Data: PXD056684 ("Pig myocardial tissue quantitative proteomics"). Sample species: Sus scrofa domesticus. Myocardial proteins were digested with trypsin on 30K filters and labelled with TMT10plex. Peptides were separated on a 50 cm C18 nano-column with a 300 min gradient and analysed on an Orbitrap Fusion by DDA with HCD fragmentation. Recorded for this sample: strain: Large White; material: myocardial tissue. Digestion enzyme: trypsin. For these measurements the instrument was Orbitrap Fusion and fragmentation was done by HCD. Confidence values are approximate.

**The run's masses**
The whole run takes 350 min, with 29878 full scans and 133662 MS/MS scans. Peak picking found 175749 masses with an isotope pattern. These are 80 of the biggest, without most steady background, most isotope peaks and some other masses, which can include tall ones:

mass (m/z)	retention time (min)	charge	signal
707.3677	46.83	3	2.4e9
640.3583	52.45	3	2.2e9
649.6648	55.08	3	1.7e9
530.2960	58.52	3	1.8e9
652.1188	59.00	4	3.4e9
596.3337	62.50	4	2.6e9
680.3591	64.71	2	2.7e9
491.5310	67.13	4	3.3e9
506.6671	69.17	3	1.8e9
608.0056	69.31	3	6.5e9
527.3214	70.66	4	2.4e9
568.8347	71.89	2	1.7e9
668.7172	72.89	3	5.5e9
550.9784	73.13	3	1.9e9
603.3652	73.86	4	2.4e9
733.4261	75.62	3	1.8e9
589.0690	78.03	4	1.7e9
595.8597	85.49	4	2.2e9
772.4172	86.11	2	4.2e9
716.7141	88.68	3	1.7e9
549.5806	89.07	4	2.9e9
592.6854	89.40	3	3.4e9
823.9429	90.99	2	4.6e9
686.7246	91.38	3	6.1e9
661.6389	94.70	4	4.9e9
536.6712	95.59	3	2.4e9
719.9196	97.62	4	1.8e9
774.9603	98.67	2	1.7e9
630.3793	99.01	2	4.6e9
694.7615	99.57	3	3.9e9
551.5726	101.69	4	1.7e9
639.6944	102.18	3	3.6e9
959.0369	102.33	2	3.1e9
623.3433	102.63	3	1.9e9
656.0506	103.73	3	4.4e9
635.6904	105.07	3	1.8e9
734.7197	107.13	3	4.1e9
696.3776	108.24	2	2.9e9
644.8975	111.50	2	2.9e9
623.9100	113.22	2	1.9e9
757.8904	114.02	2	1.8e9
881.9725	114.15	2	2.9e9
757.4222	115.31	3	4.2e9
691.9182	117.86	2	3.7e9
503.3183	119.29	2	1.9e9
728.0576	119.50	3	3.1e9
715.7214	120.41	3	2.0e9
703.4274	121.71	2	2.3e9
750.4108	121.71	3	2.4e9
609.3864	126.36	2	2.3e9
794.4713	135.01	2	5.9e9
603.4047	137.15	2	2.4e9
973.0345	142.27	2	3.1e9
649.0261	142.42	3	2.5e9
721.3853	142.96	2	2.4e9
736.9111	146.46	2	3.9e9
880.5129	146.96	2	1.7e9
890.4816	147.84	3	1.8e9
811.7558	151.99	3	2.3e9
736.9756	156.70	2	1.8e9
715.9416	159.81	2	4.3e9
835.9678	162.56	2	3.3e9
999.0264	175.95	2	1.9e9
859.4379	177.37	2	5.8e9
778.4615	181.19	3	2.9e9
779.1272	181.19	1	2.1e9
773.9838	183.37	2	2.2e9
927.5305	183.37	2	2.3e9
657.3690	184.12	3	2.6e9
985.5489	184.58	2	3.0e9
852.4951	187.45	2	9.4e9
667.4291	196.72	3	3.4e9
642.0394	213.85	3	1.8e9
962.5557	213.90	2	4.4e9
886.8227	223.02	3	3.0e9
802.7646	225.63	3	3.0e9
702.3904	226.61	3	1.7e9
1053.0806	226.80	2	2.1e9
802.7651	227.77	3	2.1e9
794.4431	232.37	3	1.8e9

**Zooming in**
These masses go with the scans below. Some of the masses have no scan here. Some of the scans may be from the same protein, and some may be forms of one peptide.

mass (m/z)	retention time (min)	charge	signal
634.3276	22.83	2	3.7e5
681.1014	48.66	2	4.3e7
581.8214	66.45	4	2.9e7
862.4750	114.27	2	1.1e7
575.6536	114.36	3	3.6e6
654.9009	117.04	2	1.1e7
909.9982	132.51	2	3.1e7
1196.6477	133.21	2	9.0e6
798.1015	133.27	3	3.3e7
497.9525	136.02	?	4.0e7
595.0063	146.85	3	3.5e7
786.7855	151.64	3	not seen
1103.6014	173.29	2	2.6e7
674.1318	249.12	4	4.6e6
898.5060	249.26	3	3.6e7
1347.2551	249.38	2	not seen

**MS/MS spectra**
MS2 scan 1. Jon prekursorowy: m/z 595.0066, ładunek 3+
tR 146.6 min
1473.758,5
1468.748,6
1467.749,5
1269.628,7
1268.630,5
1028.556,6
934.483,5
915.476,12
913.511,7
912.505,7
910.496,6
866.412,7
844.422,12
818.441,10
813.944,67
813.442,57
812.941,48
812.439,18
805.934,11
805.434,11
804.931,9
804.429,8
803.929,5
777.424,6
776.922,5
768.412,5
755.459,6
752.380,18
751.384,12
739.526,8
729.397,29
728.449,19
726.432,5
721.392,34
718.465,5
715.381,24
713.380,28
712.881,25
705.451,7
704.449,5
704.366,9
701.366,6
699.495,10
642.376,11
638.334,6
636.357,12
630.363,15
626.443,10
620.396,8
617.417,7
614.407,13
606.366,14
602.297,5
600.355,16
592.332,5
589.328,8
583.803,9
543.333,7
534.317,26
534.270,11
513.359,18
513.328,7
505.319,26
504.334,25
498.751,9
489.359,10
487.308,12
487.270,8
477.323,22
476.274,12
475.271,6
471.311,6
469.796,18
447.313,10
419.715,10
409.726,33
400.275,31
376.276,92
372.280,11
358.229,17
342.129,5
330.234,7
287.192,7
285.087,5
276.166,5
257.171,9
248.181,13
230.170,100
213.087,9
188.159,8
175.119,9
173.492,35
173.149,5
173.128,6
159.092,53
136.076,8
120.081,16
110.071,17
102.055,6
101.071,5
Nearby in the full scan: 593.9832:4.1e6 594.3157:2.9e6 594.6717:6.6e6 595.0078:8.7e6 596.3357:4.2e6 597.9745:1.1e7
Possible identities:
1. [TMT6plex]-EQIEWLIEHK[TMT6plex]: 85%
From: Cullin-5 (CUL5, A0A8D0JSD3)
Fragment matches: 376.276 is y1 | 257.171 is y2^2 | 642.376 is y3 | 755.459 is y4 | 592.332 is y7^2 | 487.270 is b2 | 600.355 is b3 | 729.397 is b4 | 915.476 is b5 | 1028.556 is b6 | 589.328 is precursor-NH3^3 | 101.071 is immonium Q | 102.055 is immonium E | 110.071 is immonium H | 159.092 is immonium W | 230.170 is whole tag

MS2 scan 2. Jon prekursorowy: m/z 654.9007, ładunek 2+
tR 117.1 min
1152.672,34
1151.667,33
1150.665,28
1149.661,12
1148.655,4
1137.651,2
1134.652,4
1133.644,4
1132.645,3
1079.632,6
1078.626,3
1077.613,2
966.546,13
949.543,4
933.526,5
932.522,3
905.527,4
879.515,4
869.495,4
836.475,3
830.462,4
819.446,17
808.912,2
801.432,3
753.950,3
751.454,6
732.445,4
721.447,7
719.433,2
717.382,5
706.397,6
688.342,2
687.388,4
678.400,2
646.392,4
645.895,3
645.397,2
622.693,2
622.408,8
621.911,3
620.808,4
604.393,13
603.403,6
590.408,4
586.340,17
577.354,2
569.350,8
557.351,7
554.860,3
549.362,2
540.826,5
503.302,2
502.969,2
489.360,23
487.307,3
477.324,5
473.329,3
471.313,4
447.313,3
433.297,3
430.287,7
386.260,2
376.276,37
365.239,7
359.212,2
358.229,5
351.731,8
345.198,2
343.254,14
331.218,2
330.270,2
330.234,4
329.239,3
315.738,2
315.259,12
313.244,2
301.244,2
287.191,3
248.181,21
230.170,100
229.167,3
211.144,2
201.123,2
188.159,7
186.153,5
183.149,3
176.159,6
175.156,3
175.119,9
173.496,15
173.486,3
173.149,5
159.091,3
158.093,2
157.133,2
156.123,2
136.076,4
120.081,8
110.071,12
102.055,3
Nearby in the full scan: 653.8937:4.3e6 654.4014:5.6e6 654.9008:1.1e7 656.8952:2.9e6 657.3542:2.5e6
Possible identities:
1. [TMT6plex]-ISFENLK[TMT6plex]: 99%
From: Cullin-5 (CUL5, A0A8D0JSD3)
Fragment matches: 376.276 is y1 | 489.360 is y2 | 603.403 is y3 | 732.445 is y4 | 879.515 is y5 | 966.546 is y6 | 343.254 is b1 | 430.287 is b2 | 577.354 is b3 | 706.397 is b4 | 933.526 is b6 | 315.259 is a1 | 549.362 is a3 | 678.400 is a4 | 905.527 is a6 | 645.895 is precursor-H2O^2 | 646.392 is precursor-NH3^2 | 102.055 is immonium E | 120.081 is immonium F | 230.170 is whole tag
Likely co-fragmented peptide: [TMT6plex]-GALDMLTK[TMT6plex] (2+), giving 358.229 is b2 | 471.313 is b3 | 477.324 is y2 | 586.340 is b4 | 590.408 is y3 | 717.382 is b5 | 721.447 is y4 | 830.462 is b6 | 836.475 is y5

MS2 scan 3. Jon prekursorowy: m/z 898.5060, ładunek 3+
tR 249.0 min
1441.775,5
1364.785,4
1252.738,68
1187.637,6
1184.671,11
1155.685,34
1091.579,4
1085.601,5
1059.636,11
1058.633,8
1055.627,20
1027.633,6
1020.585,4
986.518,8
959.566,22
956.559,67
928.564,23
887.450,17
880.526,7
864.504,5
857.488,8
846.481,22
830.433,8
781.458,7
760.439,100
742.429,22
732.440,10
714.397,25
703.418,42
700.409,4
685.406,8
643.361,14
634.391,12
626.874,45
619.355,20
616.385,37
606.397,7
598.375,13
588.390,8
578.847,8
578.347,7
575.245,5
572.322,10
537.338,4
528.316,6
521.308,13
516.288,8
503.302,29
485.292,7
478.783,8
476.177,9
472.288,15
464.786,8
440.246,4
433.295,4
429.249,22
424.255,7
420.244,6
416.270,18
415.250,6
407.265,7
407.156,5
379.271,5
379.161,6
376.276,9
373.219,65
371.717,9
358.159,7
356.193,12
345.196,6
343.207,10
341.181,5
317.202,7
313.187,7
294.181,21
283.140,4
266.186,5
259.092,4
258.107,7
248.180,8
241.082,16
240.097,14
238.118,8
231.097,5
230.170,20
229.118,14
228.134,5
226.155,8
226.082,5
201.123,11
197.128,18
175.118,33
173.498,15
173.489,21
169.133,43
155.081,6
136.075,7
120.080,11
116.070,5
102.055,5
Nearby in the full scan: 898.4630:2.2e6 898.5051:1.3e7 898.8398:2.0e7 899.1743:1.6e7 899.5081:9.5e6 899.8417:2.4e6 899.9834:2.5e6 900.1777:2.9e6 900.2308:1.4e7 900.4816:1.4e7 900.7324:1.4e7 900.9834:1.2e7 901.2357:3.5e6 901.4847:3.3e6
Possible identities:
1. [TMT6plex]-SVSISGPVVEEQPPVLNIFVPTR: 99%
From: Ig mu chain C region (A0A8D0WBN2)
Fragment matches: 175.118 is y1 | 373.219 is y3 | 472.288 is y4 | 619.355 is y5 | 732.440 is y6 | 846.481 is y7 | 959.566 is y8 | 1058.633 is y9 | 1155.685 is y10 | 578.347 is y10^2 | 1252.738 is y11 | 626.874 is y11^2 | 317.202 is b1 | 416.270 is b2 | 503.302 is b3 | 616.385 is b4 | 703.418 is b5 | 760.439 is b6 | 857.488 is b7 | 956.559 is b8 | 1055.627 is b9 | 1184.671 is b10 | 1441.775 is b12 | 356.193 is y3-NH3 | 228.134 is y4-NH3^2 | 521.308 is y9-NH3^2 | 485.292 is b3-H2O | 598.375 is b4-H2O | 685.406 is b5-H2O | 742.429 is b6-H2O | 588.390 is a4 | 928.564 is a8 | 1027.633 is a9 | 155.081 is internal GP | 169.133 is internal PV-CO | 197.128 is internal PV | 201.123 is internal SI | 229.118 is internal VE | 231.097 is internal EE-CO | 240.097 is internal EQ-H2O | 241.082 is internal EE-H2O | 258.107 is internal EQ | 259.092 is internal EE | 294.181 is internal PPV | 341.181 is internal SGPV | 358.159 is internal VEE | 407.265 is internal PPVL | 424.255 is internal PVLN | 537.338 is internal PVLNI | 634.391 is internal PPVLNI | 102.055 is immonium E | 120.080 is immonium F | 230.170 is whole tag | 578.847 is y10^2 M+1 | 1059.636 is y9 M+1

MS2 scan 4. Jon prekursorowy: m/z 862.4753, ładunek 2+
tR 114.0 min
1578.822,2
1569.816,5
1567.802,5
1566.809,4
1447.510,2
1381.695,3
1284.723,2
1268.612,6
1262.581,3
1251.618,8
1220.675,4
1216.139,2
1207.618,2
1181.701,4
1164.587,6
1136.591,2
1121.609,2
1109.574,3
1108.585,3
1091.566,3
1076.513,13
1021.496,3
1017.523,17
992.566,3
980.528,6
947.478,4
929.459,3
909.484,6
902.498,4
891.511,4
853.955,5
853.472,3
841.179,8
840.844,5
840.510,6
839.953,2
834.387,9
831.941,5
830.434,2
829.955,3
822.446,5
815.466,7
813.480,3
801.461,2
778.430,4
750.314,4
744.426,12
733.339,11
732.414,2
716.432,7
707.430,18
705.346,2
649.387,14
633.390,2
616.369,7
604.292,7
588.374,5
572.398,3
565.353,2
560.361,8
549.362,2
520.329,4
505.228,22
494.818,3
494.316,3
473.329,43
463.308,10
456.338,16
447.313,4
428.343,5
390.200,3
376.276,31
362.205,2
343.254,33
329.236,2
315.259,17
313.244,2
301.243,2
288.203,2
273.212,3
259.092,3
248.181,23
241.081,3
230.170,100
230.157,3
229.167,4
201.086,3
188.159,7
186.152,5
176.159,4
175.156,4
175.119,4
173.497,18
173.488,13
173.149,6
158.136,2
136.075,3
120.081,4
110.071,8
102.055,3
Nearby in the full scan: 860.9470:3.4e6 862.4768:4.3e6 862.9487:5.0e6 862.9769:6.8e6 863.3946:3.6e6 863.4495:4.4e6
Possible identities:
1. [TMT6plex]-LIC[Carbamidomethyl]QASDFSPK[TMT6plex]: 99%
From: Ig mu chain C region (A0A8D0WBN2)
Fragment matches: 376.276 is y1 | 473.329 is y2 | 560.361 is y3 | 707.430 is y4 | 822.446 is y5 | 909.484 is y6 | 980.528 is y7 | 1108.585 is y8 | 1268.612 is y9 | 1381.695 is y10 | 343.254 is b1 | 456.338 is b2 | 616.369 is b3 | 744.426 is b4 | 815.466 is b5 | 902.498 is b6 | 1017.523 is b7 | 1164.587 is b8 | 1251.618 is b9 | 1091.566 is y8-NH3 | 315.259 is a1 | 428.343 is a2 | 588.374 is a3 | 716.432 is a4 | 1136.591 is a8 | 853.472 is precursor-H2O^2 | 853.955 is precursor-NH3^2 | 120.081 is immonium F | 230.170 is whole tag
Likely co-fragmented peptide: [TMT6plex]-C[Carbamidomethyl]DVETLEWSK[TMT6plex] (2+), giving 463.308 is y2 | 505.228 is b2 | 604.292 is b3 | 649.387 is y3 | 733.339 is b4 | 778.430 is y4 | 834.387 is b5 | 891.511 is y5 | 992.566 is y6 | 1076.513 is b7 | 1121.609 is y7 | 1220.675 is y8

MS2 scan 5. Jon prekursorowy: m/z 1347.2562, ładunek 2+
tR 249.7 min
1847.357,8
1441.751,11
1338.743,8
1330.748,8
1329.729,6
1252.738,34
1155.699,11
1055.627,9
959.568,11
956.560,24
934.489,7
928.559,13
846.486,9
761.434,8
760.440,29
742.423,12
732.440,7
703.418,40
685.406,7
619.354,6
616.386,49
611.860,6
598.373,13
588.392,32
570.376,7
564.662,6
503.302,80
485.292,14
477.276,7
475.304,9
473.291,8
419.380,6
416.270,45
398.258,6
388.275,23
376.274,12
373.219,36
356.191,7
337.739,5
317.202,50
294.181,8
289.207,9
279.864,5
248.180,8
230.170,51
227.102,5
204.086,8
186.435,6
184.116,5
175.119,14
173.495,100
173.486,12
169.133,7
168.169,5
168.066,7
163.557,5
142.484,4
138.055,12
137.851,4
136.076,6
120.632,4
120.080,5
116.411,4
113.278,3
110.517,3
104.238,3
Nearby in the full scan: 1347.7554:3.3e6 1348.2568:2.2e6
Same neutral mass as scan 3, in a different charge state. The peaks in common include that scan's b9, y1, y3, y5, y6, y7, y8 and y11.
Possible identities:
1. [TMT6plex]-SVSISGPVVEEQPPVLNIFVPTR: 99%
From: Ig mu chain C region (A0A8D0WBN2)
Fragment matches: 175.119 is y1 | 373.219 is y3 | 619.354 is y5 | 732.440 is y6 | 846.486 is y7 | 959.568 is y8 | 1252.738 is y11 | 317.202 is b1 | 416.270 is b2 | 503.302 is b3 | 616.386 is b4 | 703.418 is b5 | 760.440 is b6 | 956.560 is b8 | 1055.627 is b9 | 356.191 is y3-NH3 | 398.258 is b2-H2O | 485.292 is b3-H2O | 598.373 is b4-H2O | 685.406 is b5-H2O | 742.423 is b6-H2O | 289.207 is a1 | 388.275 is a2 | 475.304 is a3 | 588.392 is a4 | 928.559 is a8 | 1338.743 is precursor-NH3^2 | 294.181 is internal PPV | 120.080 is immonium F | 230.170 is whole tag

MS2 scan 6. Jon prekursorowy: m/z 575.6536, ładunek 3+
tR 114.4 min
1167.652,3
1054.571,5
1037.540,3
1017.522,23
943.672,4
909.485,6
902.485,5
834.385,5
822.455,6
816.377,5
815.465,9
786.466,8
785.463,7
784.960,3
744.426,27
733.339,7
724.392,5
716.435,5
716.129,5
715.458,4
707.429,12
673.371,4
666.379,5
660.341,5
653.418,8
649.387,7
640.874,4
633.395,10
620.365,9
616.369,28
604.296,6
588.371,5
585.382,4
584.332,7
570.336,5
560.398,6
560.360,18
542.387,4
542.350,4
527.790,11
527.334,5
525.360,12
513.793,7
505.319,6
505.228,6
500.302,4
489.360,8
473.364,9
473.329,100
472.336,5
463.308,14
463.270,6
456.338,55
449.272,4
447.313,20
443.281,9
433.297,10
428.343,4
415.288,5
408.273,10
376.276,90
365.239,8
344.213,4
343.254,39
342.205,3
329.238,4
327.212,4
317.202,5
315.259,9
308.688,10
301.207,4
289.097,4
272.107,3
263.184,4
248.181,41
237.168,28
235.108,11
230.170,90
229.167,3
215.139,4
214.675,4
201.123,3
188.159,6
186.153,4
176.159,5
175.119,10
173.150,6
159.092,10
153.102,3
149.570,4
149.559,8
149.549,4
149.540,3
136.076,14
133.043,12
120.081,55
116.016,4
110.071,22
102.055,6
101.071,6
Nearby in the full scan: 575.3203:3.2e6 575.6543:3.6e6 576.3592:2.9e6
Possible identities:
1. [TMT6plex]-LIC[Carbamidomethyl]QASDFSPK[TMT6plex] via the M+1 peak: 99%
From: Ig mu chain C region (A0A8D0WBN2)
Fragment matches: 376.276 is y1 | 473.329 is y2 | 237.168 is y2^2 | 560.360 is y3 | 707.429 is y4 | 822.455 is y5 | 909.485 is y6 | 343.254 is b1 | 456.338 is b2 | 616.369 is b3 | 744.426 is b4 | 815.465 is b5 | 1017.522 is b7 | 542.350 is y3-H2O | 315.259 is a1 | 428.343 is a2 | 588.371 is a3 | 716.435 is a4 | 235.108 is internal FS | 289.097 is internal C[Carbamidomethyl]Q | 101.071 is immonium Q | 120.081 is immonium F | 133.043 is immonium C(cam) | 230.170 is whole tag

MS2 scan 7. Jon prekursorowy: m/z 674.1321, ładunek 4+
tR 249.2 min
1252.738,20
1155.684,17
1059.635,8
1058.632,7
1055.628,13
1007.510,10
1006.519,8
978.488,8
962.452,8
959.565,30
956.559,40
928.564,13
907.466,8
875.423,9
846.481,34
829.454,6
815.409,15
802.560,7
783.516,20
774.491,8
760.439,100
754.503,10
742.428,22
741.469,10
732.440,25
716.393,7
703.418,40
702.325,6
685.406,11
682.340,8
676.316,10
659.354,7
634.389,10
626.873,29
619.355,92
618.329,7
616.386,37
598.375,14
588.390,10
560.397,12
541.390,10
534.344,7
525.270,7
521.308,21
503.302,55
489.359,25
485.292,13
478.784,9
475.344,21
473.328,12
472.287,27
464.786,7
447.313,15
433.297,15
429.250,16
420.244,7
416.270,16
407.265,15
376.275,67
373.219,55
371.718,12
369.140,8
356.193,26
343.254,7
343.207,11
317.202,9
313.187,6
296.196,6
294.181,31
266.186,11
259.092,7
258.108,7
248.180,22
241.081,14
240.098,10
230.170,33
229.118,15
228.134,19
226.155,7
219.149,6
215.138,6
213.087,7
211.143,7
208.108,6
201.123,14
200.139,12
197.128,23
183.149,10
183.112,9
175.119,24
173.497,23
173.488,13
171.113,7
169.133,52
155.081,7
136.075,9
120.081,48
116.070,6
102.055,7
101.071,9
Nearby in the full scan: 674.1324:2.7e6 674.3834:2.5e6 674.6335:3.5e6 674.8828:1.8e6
The same neutral mass as scan 5, at another charge. Recurring here: that scan's b9, y1, y3, y5, y6, y7, y8 and y11.
Possible identities:
1. [TMT6plex]-SVSISGPVVEEQPPVLNIFVPTR: 99%
From: Ig mu chain C region (A0A8D0WBN2)
Fragment matches: 175.119 is y1 | 373.219 is y3 | 472.287 is y4 | 619.355 is y5 | 732.440 is y6 | 846.481 is y7 | 959.565 is y8 | 1058.632 is y9 | 1155.684 is y10 | 1252.738 is y11 | 626.873 is y11^2 | 317.202 is b1 | 416.270 is b2 | 503.302 is b3 | 616.386 is b4 | 703.418 is b5 | 760.439 is b6 | 956.559 is b8 | 1055.628 is b9 | 356.193 is y3-NH3 | 228.134 is y4-NH3^2 | 829.454 is y7-NH3 | 521.308 is y9-NH3^2 | 485.292 is b3-H2O | 598.375 is b4-H2O | 685.406 is b5-H2O | 742.428 is b6-H2O | 588.390 is a4 | 928.564 is a8 | 155.081 is internal GP | 169.133 is internal PV-CO | 183.112 is internal SI-H2O | 197.128 is internal PV | 201.123 is internal SI | 229.118 is internal VE | 240.098 is internal EQ-H2O | 241.081 is internal EE-H2O | 258.108 is internal EQ | 259.092 is internal EE | 294.181 is internal PPV | 296.196 is internal PVV | 407.265 is internal PPVL | 634.389 is internal PPVLNI | 682.340 is internal PVVEEQ | 101.071 is immonium Q | 102.055 is immonium E | 120.081 is immonium F | 230.170 is whole tag | 1059.635 is y9 M+1

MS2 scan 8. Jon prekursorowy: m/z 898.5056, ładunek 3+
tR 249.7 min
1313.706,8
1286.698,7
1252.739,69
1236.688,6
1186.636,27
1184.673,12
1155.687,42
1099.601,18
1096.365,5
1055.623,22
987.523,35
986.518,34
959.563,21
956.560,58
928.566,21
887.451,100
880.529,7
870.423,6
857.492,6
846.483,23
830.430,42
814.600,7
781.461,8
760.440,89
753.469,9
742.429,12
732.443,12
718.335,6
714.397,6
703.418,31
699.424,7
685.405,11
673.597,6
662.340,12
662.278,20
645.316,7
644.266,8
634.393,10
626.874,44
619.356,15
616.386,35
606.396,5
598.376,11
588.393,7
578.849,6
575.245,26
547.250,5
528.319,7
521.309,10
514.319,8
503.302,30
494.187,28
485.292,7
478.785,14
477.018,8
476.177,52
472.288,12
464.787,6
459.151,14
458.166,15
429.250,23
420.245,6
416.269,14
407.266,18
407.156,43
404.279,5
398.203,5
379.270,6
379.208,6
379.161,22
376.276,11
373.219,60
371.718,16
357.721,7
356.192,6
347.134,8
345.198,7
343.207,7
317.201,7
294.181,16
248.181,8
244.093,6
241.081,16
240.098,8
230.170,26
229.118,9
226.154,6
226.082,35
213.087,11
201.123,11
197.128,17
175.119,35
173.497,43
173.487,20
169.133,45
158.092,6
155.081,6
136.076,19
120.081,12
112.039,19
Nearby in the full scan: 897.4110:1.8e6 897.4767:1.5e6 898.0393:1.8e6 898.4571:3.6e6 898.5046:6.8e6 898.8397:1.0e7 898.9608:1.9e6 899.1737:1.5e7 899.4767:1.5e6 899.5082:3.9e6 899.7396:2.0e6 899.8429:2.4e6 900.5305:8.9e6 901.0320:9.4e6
Same precursor as scan 3. Recurring here: scan 3's y4, y5, y6, y7, y8, y10, y11 and y11^2.
Possible identities:
1. [TMT6plex]-SVSISGPVVEEQPPVLNIFVPTR: 99%
From: Ig mu chain C region (A0A8D0WBN2)
Fragment matches: 175.119 is y1 | 373.219 is y3 | 472.288 is y4 | 619.356 is y5 | 732.443 is y6 | 846.483 is y7 | 959.563 is y8 | 1155.687 is y10 | 1252.739 is y11 | 626.874 is y11^2 | 317.201 is b1 | 416.269 is b2 | 503.302 is b3 | 616.386 is b4 | 703.418 is b5 | 760.440 is b6 | 857.492 is b7 | 956.560 is b8 | 1055.623 is b9 | 1184.673 is b10 | 1313.706 is b11 | 158.092 is y1-NH3 | 356.192 is y3-NH3 | 357.721 is y6-H2O^2 | 521.309 is y9-NH3^2 | 485.292 is b3-H2O | 598.376 is b4-H2O | 685.405 is b5-H2O | 742.429 is b6-H2O | 588.393 is a4 | 928.566 is a8 | 155.081 is internal GP | 169.133 is internal PV-CO | 197.128 is internal PV | 201.123 is internal SI | 229.118 is internal VE | 294.181 is internal PPV | 407.266 is internal PPVL | 634.393 is internal PPVLNI | 120.081 is immonium F | 230.170 is whole tag

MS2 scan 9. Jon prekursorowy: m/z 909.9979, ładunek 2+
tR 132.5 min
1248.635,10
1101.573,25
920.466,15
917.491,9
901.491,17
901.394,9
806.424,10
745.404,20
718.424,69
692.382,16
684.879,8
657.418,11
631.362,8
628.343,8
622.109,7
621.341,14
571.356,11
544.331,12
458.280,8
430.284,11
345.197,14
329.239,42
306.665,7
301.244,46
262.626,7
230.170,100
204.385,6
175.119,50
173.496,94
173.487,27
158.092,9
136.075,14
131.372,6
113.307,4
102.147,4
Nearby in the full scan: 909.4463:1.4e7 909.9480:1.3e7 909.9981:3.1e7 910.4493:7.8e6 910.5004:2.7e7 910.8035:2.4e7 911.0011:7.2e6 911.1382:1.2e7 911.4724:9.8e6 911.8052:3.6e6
Possible identities:
1. [TMT6plex]-VSSQNIQDFPSVLR: 90%
From: Ig mu chain C region (A0A8D0WBN2)
Fragment matches: 175.119 is y1 | 571.356 is y5 | 718.424 is y6 | 329.239 is b1 | 631.362 is b4 | 745.404 is b5 | 1101.573 is b8 | 1248.635 is b9 | 158.092 is y1-NH3 | 301.244 is a1 | 901.491 is precursor-NH3^2 | 230.170 is whole tag

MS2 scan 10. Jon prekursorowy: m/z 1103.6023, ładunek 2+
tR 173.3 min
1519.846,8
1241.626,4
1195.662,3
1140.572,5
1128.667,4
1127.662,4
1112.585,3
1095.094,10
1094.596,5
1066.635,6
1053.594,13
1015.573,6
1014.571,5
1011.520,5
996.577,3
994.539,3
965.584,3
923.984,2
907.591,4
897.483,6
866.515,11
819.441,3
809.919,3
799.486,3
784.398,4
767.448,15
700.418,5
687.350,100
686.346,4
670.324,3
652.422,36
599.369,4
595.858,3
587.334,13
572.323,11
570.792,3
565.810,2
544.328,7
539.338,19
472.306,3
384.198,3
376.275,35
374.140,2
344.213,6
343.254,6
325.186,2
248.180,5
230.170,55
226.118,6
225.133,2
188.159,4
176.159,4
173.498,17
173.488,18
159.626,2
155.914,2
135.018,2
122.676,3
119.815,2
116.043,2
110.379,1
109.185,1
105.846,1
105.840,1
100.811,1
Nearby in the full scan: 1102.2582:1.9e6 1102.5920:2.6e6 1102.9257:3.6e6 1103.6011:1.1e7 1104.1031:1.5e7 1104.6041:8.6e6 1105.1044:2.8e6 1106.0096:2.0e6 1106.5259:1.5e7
Possible identities: no reliable match

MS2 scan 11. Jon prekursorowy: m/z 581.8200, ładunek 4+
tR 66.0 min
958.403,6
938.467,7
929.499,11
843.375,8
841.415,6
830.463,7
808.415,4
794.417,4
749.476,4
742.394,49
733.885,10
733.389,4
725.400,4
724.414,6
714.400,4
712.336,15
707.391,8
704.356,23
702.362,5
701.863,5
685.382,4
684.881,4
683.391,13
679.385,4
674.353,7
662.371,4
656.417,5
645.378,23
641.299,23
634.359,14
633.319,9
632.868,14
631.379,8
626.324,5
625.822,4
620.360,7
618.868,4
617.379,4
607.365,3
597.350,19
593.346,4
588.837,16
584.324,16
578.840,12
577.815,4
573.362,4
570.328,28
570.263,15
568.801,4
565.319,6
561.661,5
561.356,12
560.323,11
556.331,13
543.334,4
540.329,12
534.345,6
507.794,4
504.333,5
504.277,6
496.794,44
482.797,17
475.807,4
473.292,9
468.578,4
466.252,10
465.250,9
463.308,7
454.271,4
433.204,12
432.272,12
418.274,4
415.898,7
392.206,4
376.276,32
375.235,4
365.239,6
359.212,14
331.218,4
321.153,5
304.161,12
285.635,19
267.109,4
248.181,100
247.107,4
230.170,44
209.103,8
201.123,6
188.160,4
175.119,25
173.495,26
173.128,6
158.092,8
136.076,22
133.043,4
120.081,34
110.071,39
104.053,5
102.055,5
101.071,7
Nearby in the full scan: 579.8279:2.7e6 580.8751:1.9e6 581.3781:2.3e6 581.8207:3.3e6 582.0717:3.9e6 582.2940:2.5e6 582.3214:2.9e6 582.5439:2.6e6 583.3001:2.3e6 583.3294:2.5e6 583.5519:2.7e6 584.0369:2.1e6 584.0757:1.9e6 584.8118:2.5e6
Possible identities:
1. [TMT6plex]-K[TMT6plex]VTYENAYGQFVGPHR: 99%
From: Thioredoxin reductase 1, cytoplasmic (A0A8D0MNU5)
Fragment matches: 175.119 is y1 | 466.252 is y4 | 565.319 is y5 | 475.807 is b4^2 | 540.329 is b5^2 | 597.350 is b6^2 | 632.868 is b7^2 | 714.400 is b8^2 | 158.092 is y1-NH3 | 392.206 is y3-NH3 | 588.837 is b6-NH3^2 | 101.071 is immonium Q | 102.055 is immonium E | 110.071 is immonium H | 120.081 is immonium F | 136.076 is immonium Y | 230.170 is whole tag
Likely co-fragmented peptide: [TMT6plex]-K[TMT6plex]FEEFQTDMAAHEER (4+), giving 304.161 is y2 | 433.204 is y3 | 570.263 is y4 | 641.299 is y5 | 712.336 is y6 | 843.375 is y7 | 958.403 is y8

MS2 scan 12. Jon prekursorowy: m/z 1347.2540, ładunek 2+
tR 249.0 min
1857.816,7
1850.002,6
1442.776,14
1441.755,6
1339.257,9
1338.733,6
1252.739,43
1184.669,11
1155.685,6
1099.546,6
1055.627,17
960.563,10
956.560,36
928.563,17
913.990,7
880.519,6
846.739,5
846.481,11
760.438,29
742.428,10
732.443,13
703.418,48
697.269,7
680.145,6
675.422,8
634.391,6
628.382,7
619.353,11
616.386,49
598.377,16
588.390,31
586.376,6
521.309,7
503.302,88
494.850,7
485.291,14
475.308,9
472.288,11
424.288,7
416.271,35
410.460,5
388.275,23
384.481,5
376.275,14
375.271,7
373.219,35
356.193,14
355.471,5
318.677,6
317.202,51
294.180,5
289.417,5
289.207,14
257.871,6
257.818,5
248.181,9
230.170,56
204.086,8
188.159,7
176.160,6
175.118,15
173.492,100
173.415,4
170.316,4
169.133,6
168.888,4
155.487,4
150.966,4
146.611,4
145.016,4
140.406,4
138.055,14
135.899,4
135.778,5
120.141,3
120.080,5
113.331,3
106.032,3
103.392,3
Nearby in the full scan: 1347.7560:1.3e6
Same neutral mass as scan 8, in a different charge state. Shared peaks include that scan's y1, y3, y4, y5, y6, y7, y10 and y11.
Possible identities:
1. [TMT6plex]-SVSISGPVVEEQPPVLNIFVPTR: 99%
From: Ig mu chain C region (A0A8D0WBN2)
Fragment matches: 175.118 is y1 | 373.219 is y3 | 472.288 is y4 | 619.353 is y5 | 732.443 is y6 | 846.481 is y7 | 1155.685 is y10 | 1252.739 is y11 | 317.202 is b1 | 416.271 is b2 | 503.302 is b3 | 616.386 is b4 | 703.418 is b5 | 760.438 is b6 | 956.560 is b8 | 1055.627 is b9 | 1184.669 is b10 | 356.193 is y3-NH3 | 485.291 is b3-H2O | 598.377 is b4-H2O | 742.428 is b6-H2O | 289.207 is a1 | 388.275 is a2 | 475.308 is a3 | 588.390 is a4 | 675.422 is a5 | 928.563 is a8 | 1338.733 is precursor-NH3^2 | 294.180 is internal PPV | 521.309 is internal PPVLN | 634.391 is internal PPVLNI | 120.080 is immonium F | 230.170 is whole tag

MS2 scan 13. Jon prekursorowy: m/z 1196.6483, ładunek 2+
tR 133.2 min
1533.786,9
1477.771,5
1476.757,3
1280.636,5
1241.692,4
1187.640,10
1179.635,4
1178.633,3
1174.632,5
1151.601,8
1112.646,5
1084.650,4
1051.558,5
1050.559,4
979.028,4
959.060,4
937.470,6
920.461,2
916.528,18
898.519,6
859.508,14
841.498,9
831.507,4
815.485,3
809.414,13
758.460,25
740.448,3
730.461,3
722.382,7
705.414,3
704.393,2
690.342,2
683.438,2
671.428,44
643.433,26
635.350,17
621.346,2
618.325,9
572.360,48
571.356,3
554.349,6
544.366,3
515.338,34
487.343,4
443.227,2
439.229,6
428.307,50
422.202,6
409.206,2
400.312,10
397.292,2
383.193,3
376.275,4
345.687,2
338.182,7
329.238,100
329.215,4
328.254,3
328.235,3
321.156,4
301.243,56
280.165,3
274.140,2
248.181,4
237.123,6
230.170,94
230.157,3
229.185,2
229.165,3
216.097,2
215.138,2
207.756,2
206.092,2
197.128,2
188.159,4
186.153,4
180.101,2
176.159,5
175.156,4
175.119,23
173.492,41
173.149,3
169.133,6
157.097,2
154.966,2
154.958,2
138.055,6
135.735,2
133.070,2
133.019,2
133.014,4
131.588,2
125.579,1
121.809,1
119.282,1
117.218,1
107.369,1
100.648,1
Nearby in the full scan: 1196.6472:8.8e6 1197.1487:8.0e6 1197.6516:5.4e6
Possible identities:
1. [TMT6plex]-VVSGVSTGPVETLQSSPVTYR: 99%
From: Ig mu chain C region (A0A8D0WBN2)
Fragment matches: 175.119 is y1 | 338.182 is y2 | 439.229 is y3 | 635.350 is y5 | 722.382 is y6 | 809.414 is y7 | 937.470 is y8 | 1050.559 is y9 | 1151.601 is y10 | 1280.636 is y11 | 1476.757 is y13 | 1533.786 is y14 | 329.238 is b1 | 428.307 is b2 | 515.338 is b3 | 572.360 is b4 | 671.428 is b5 | 758.460 is b6 | 859.508 is b7 | 916.528 is b8 | 1112.646 is b10 | 1241.692 is b11 | 321.156 is y2-NH3 | 422.202 is y3-NH3 | 618.325 is y5-NH3 | 554.349 is b4-H2O | 740.448 is b6-H2O | 841.498 is b7-H2O | 898.519 is b8-H2O | 301.243 is a1 | 400.312 is a2 | 487.343 is a3 | 544.366 is a4 | 643.433 is a5 | 730.461 is a6 | 831.507 is a7 | 1084.650 is a10 | 1187.640 is precursor-H2O^2 | 157.097 is internal GV | 169.133 is internal PV-CO | 197.128 is internal PV | 215.138 is internal TL | 216.097 is internal QS | 383.193 is internal GPVE | 230.170 is whole tag | 1477.771 is y13 M+1

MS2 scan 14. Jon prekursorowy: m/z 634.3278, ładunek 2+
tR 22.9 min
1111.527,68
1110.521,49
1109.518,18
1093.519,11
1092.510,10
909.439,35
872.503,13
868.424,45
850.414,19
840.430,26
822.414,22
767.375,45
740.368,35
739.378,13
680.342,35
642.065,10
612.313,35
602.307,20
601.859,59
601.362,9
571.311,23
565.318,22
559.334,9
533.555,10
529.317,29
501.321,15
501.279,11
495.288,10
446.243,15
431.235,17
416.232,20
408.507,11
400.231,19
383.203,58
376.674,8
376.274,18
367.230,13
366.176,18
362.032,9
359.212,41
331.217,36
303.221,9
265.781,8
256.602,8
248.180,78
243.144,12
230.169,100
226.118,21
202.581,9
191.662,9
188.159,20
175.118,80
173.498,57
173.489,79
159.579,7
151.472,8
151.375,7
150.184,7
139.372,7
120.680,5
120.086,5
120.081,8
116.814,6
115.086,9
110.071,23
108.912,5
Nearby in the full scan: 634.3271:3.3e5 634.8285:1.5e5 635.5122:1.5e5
Possible identities:
1. [TMT6plex]-ESFSSTPQR: 99%
From: Ig mu chain C region (A0A8D0WBN2)
Fragment matches: 175.118 is y1 | 400.231 is y3 | 501.279 is y4 | 822.414 is y7 | 909.439 is y8 | 359.212 is b1 | 446.243 is b2 | 680.342 is b4 | 767.375 is b5 | 868.424 is b6 | 383.203 is y3-NH3 | 850.414 is b6-H2O | 331.217 is a1 | 565.318 is a3 | 739.378 is a5 | 840.430 is a6 | 120.081 is immonium F | 230.169 is whole tag

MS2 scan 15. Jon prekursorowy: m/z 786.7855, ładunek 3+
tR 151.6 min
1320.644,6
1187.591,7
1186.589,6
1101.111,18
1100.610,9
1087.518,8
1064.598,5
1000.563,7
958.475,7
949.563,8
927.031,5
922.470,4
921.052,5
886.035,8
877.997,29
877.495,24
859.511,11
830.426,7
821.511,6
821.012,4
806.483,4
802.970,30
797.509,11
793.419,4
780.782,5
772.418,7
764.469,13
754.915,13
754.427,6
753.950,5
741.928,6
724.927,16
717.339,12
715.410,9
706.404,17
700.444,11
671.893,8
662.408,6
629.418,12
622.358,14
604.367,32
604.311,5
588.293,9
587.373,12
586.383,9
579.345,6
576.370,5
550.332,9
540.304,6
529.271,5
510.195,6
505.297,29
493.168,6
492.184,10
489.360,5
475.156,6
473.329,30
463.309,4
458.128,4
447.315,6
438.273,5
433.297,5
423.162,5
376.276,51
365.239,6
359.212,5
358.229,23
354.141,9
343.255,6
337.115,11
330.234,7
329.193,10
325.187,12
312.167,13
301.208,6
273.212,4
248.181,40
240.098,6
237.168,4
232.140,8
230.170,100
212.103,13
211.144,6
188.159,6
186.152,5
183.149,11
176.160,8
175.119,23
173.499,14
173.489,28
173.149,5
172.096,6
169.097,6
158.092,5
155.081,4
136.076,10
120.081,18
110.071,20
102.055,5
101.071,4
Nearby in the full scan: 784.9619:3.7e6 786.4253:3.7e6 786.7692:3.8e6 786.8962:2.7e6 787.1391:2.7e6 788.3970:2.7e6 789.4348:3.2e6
Possible identities:
1. [TMT6plex]-QFVPIK[TMT6plex]VEQIEAGMPGR via the M+1 peak: 99%
From: Thioredoxin reductase 1, cytoplasmic (A0A8D0MNU5)
Fragment matches: 175.119 is y1 | 232.140 is y2 | 329.193 is y3 | 588.293 is y6 | 717.339 is y7 | 830.426 is y8 | 958.475 is y9 | 1087.518 is y10 | 1186.589 is y11 | 877.495 is y14^2 | 927.031 is y15^2 | 1000.563 is y16^2 | 358.229 is b1 | 505.297 is b2 | 604.367 is b3 | 586.383 is b6^2 | 700.444 is b8^2 | 764.469 is b9^2 | 821.012 is b10^2 | 921.052 is b12^2 | 949.563 is b13^2 | 158.092 is y1-NH3 | 312.167 is y3-NH3 | 330.234 is a1 | 576.370 is a3 | 780.782 is precursor-NH3^3 | 101.071 is immonium Q | 102.055 is immonium E | 120.081 is immonium F | 230.170 is whole tag | 821.511 is b10^2 M+1 | 877.997 is y14^2 M+1 | 1187.591 is y11 M+1

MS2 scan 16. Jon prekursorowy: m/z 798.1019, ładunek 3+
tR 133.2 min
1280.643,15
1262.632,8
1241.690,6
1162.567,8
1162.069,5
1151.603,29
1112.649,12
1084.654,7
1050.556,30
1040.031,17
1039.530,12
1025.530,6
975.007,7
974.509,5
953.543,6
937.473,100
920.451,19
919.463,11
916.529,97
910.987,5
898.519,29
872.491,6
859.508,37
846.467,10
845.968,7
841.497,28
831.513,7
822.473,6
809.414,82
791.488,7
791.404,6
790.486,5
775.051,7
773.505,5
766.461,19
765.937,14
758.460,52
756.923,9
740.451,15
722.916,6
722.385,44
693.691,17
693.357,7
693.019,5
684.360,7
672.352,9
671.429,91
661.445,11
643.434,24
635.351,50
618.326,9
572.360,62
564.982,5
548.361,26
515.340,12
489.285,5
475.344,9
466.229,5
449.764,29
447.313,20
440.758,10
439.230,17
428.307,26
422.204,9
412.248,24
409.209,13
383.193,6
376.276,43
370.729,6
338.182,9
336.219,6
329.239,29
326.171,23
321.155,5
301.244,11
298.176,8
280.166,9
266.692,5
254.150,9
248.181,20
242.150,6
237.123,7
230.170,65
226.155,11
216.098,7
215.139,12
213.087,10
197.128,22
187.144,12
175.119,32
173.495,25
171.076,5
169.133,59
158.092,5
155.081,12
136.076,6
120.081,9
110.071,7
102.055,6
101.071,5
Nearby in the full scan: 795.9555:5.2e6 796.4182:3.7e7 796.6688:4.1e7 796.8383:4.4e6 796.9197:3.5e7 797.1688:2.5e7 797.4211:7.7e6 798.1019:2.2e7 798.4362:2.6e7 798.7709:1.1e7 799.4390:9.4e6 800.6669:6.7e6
The same neutral mass as scan 13, in a different charge state and at about the same time. Shared peaks include scan 13's y3, y5, y6, y7, y8, y9, y10 and y11.
Possible identities:
1. [TMT6plex]-VVSGVSTGPVETLQSSPVTYR: 99%
From: Ig mu chain C region (A0A8D0WBN2)
Fragment matches: 175.119 is y1 | 338.182 is y2 | 439.230 is y3 | 635.351 is y5 | 722.385 is y6 | 809.414 is y7 | 937.473 is y8 | 1050.556 is y9 | 1151.603 is y10 | 1280.643 is y11 | 329.239 is b1 | 428.307 is b2 | 515.340 is b3 | 572.360 is b4 | 671.429 is b5 | 758.460 is b6 | 859.508 is b7 | 916.529 is b8 | 1112.649 is b10 | 1241.690 is b11 | 158.092 is y1-NH3 | 321.155 is y2-NH3 | 422.204 is y3-NH3 | 618.326 is y5-NH3 | 791.404 is y7-H2O | 919.463 is y8-H2O | 920.451 is y8-NH3 | 1262.632 is y11-H2O | 740.451 is b6-H2O | 841.497 is b7-H2O | 898.519 is b8-H2O | 301.244 is a1 | 643.434 is a5 | 831.513 is a7 | 1084.654 is a10 | 155.081 is internal GP | 169.133 is internal PV-CO | 187.144 is internal TL-CO | 197.128 is internal PV | 215.139 is internal TL | 216.098 is internal QS | 242.150 is internal LQ | 254.150 is internal GPV | 280.166 is internal PVT-H2O | 298.176 is internal PVT | 326.171 is internal PVE | 383.193 is internal GPVE | 101.071 is immonium Q | 102.055 is immonium E | 136.076 is immonium Y | 230.170 is whole tag

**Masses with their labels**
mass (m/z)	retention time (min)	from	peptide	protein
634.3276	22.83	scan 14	[TMT6plex]-ESFSSTPQR	Ig mu chain C region (A0A8D0WBN2)
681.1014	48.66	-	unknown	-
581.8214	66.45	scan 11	[TMT6plex]-K[TMT6plex]VTYENAYGQFVGPHR	Thioredoxin reductase 1, cytoplasmic (A0A8D0MNU5)
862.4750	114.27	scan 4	[TMT6plex]-LIC[Carbamidomethyl]QASDFSPK[TMT6plex]	Ig mu chain C region (A0A8D0WBN2)
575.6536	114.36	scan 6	[TMT6plex]-LIC[Carbamidomethyl]QASDFSPK[TMT6plex] via the M+1 peak	Ig mu chain C region (A0A8D0WBN2)
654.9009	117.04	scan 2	[TMT6plex]-ISFENLK[TMT6plex]	CUL5
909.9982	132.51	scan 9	[TMT6plex]-VSSQNIQDFPSVLR	Ig mu chain C region (A0A8D0WBN2)
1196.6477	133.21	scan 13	[TMT6plex]-VVSGVSTGPVETLQSSPVTYR	Ig mu chain C region (A0A8D0WBN2)
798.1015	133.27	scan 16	[TMT6plex]-VVSGVSTGPVETLQSSPVTYR	Ig mu chain C region (A0A8D0WBN2)
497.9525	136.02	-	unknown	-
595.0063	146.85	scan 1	[TMT6plex]-EQIEWLIEHK[TMT6plex]	CUL5
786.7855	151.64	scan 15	[TMT6plex]-QFVPIK[TMT6plex]VEQIEAGMPGR via the M+1 peak	Thioredoxin reductase 1, cytoplasmic (A0A8D0MNU5)
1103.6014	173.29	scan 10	unknown	-
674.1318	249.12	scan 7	[TMT6plex]-SVSISGPVVEEQPPVLNIFVPTR	Ig mu chain C region (A0A8D0WBN2)
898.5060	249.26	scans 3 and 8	[TMT6plex]-SVSISGPVVEEQPPVLNIFVPTR	Ig mu chain C region (A0A8D0WBN2)
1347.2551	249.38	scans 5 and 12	[TMT6plex]-SVSISGPVVEEQPPVLNIFVPTR	Ig mu chain C region (A0A8D0WBN2)

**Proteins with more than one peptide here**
- Scans 1 and 2: 2 peptides of Cullin-5 (CUL5, A0A8D0JSD3). These scans cover residues 614-620 and 755-764 of its 780 residues.
- Scans 3, 4, 5, 6, 7, 8, 9, 12, 13, 14 and 16: 5 peptides of Ig mu chain C region (A0A8D0WBN2). These scans cover residues 235-248, 285-316, 320-330 and 343-363 of its 662 residues.
- Scans 11 and 15: 2 peptides of Thioredoxin reductase 1, cytoplasmic (A0A8D0MNU5). These scans cover residues 271-286 and 397-413 of its 645 residues.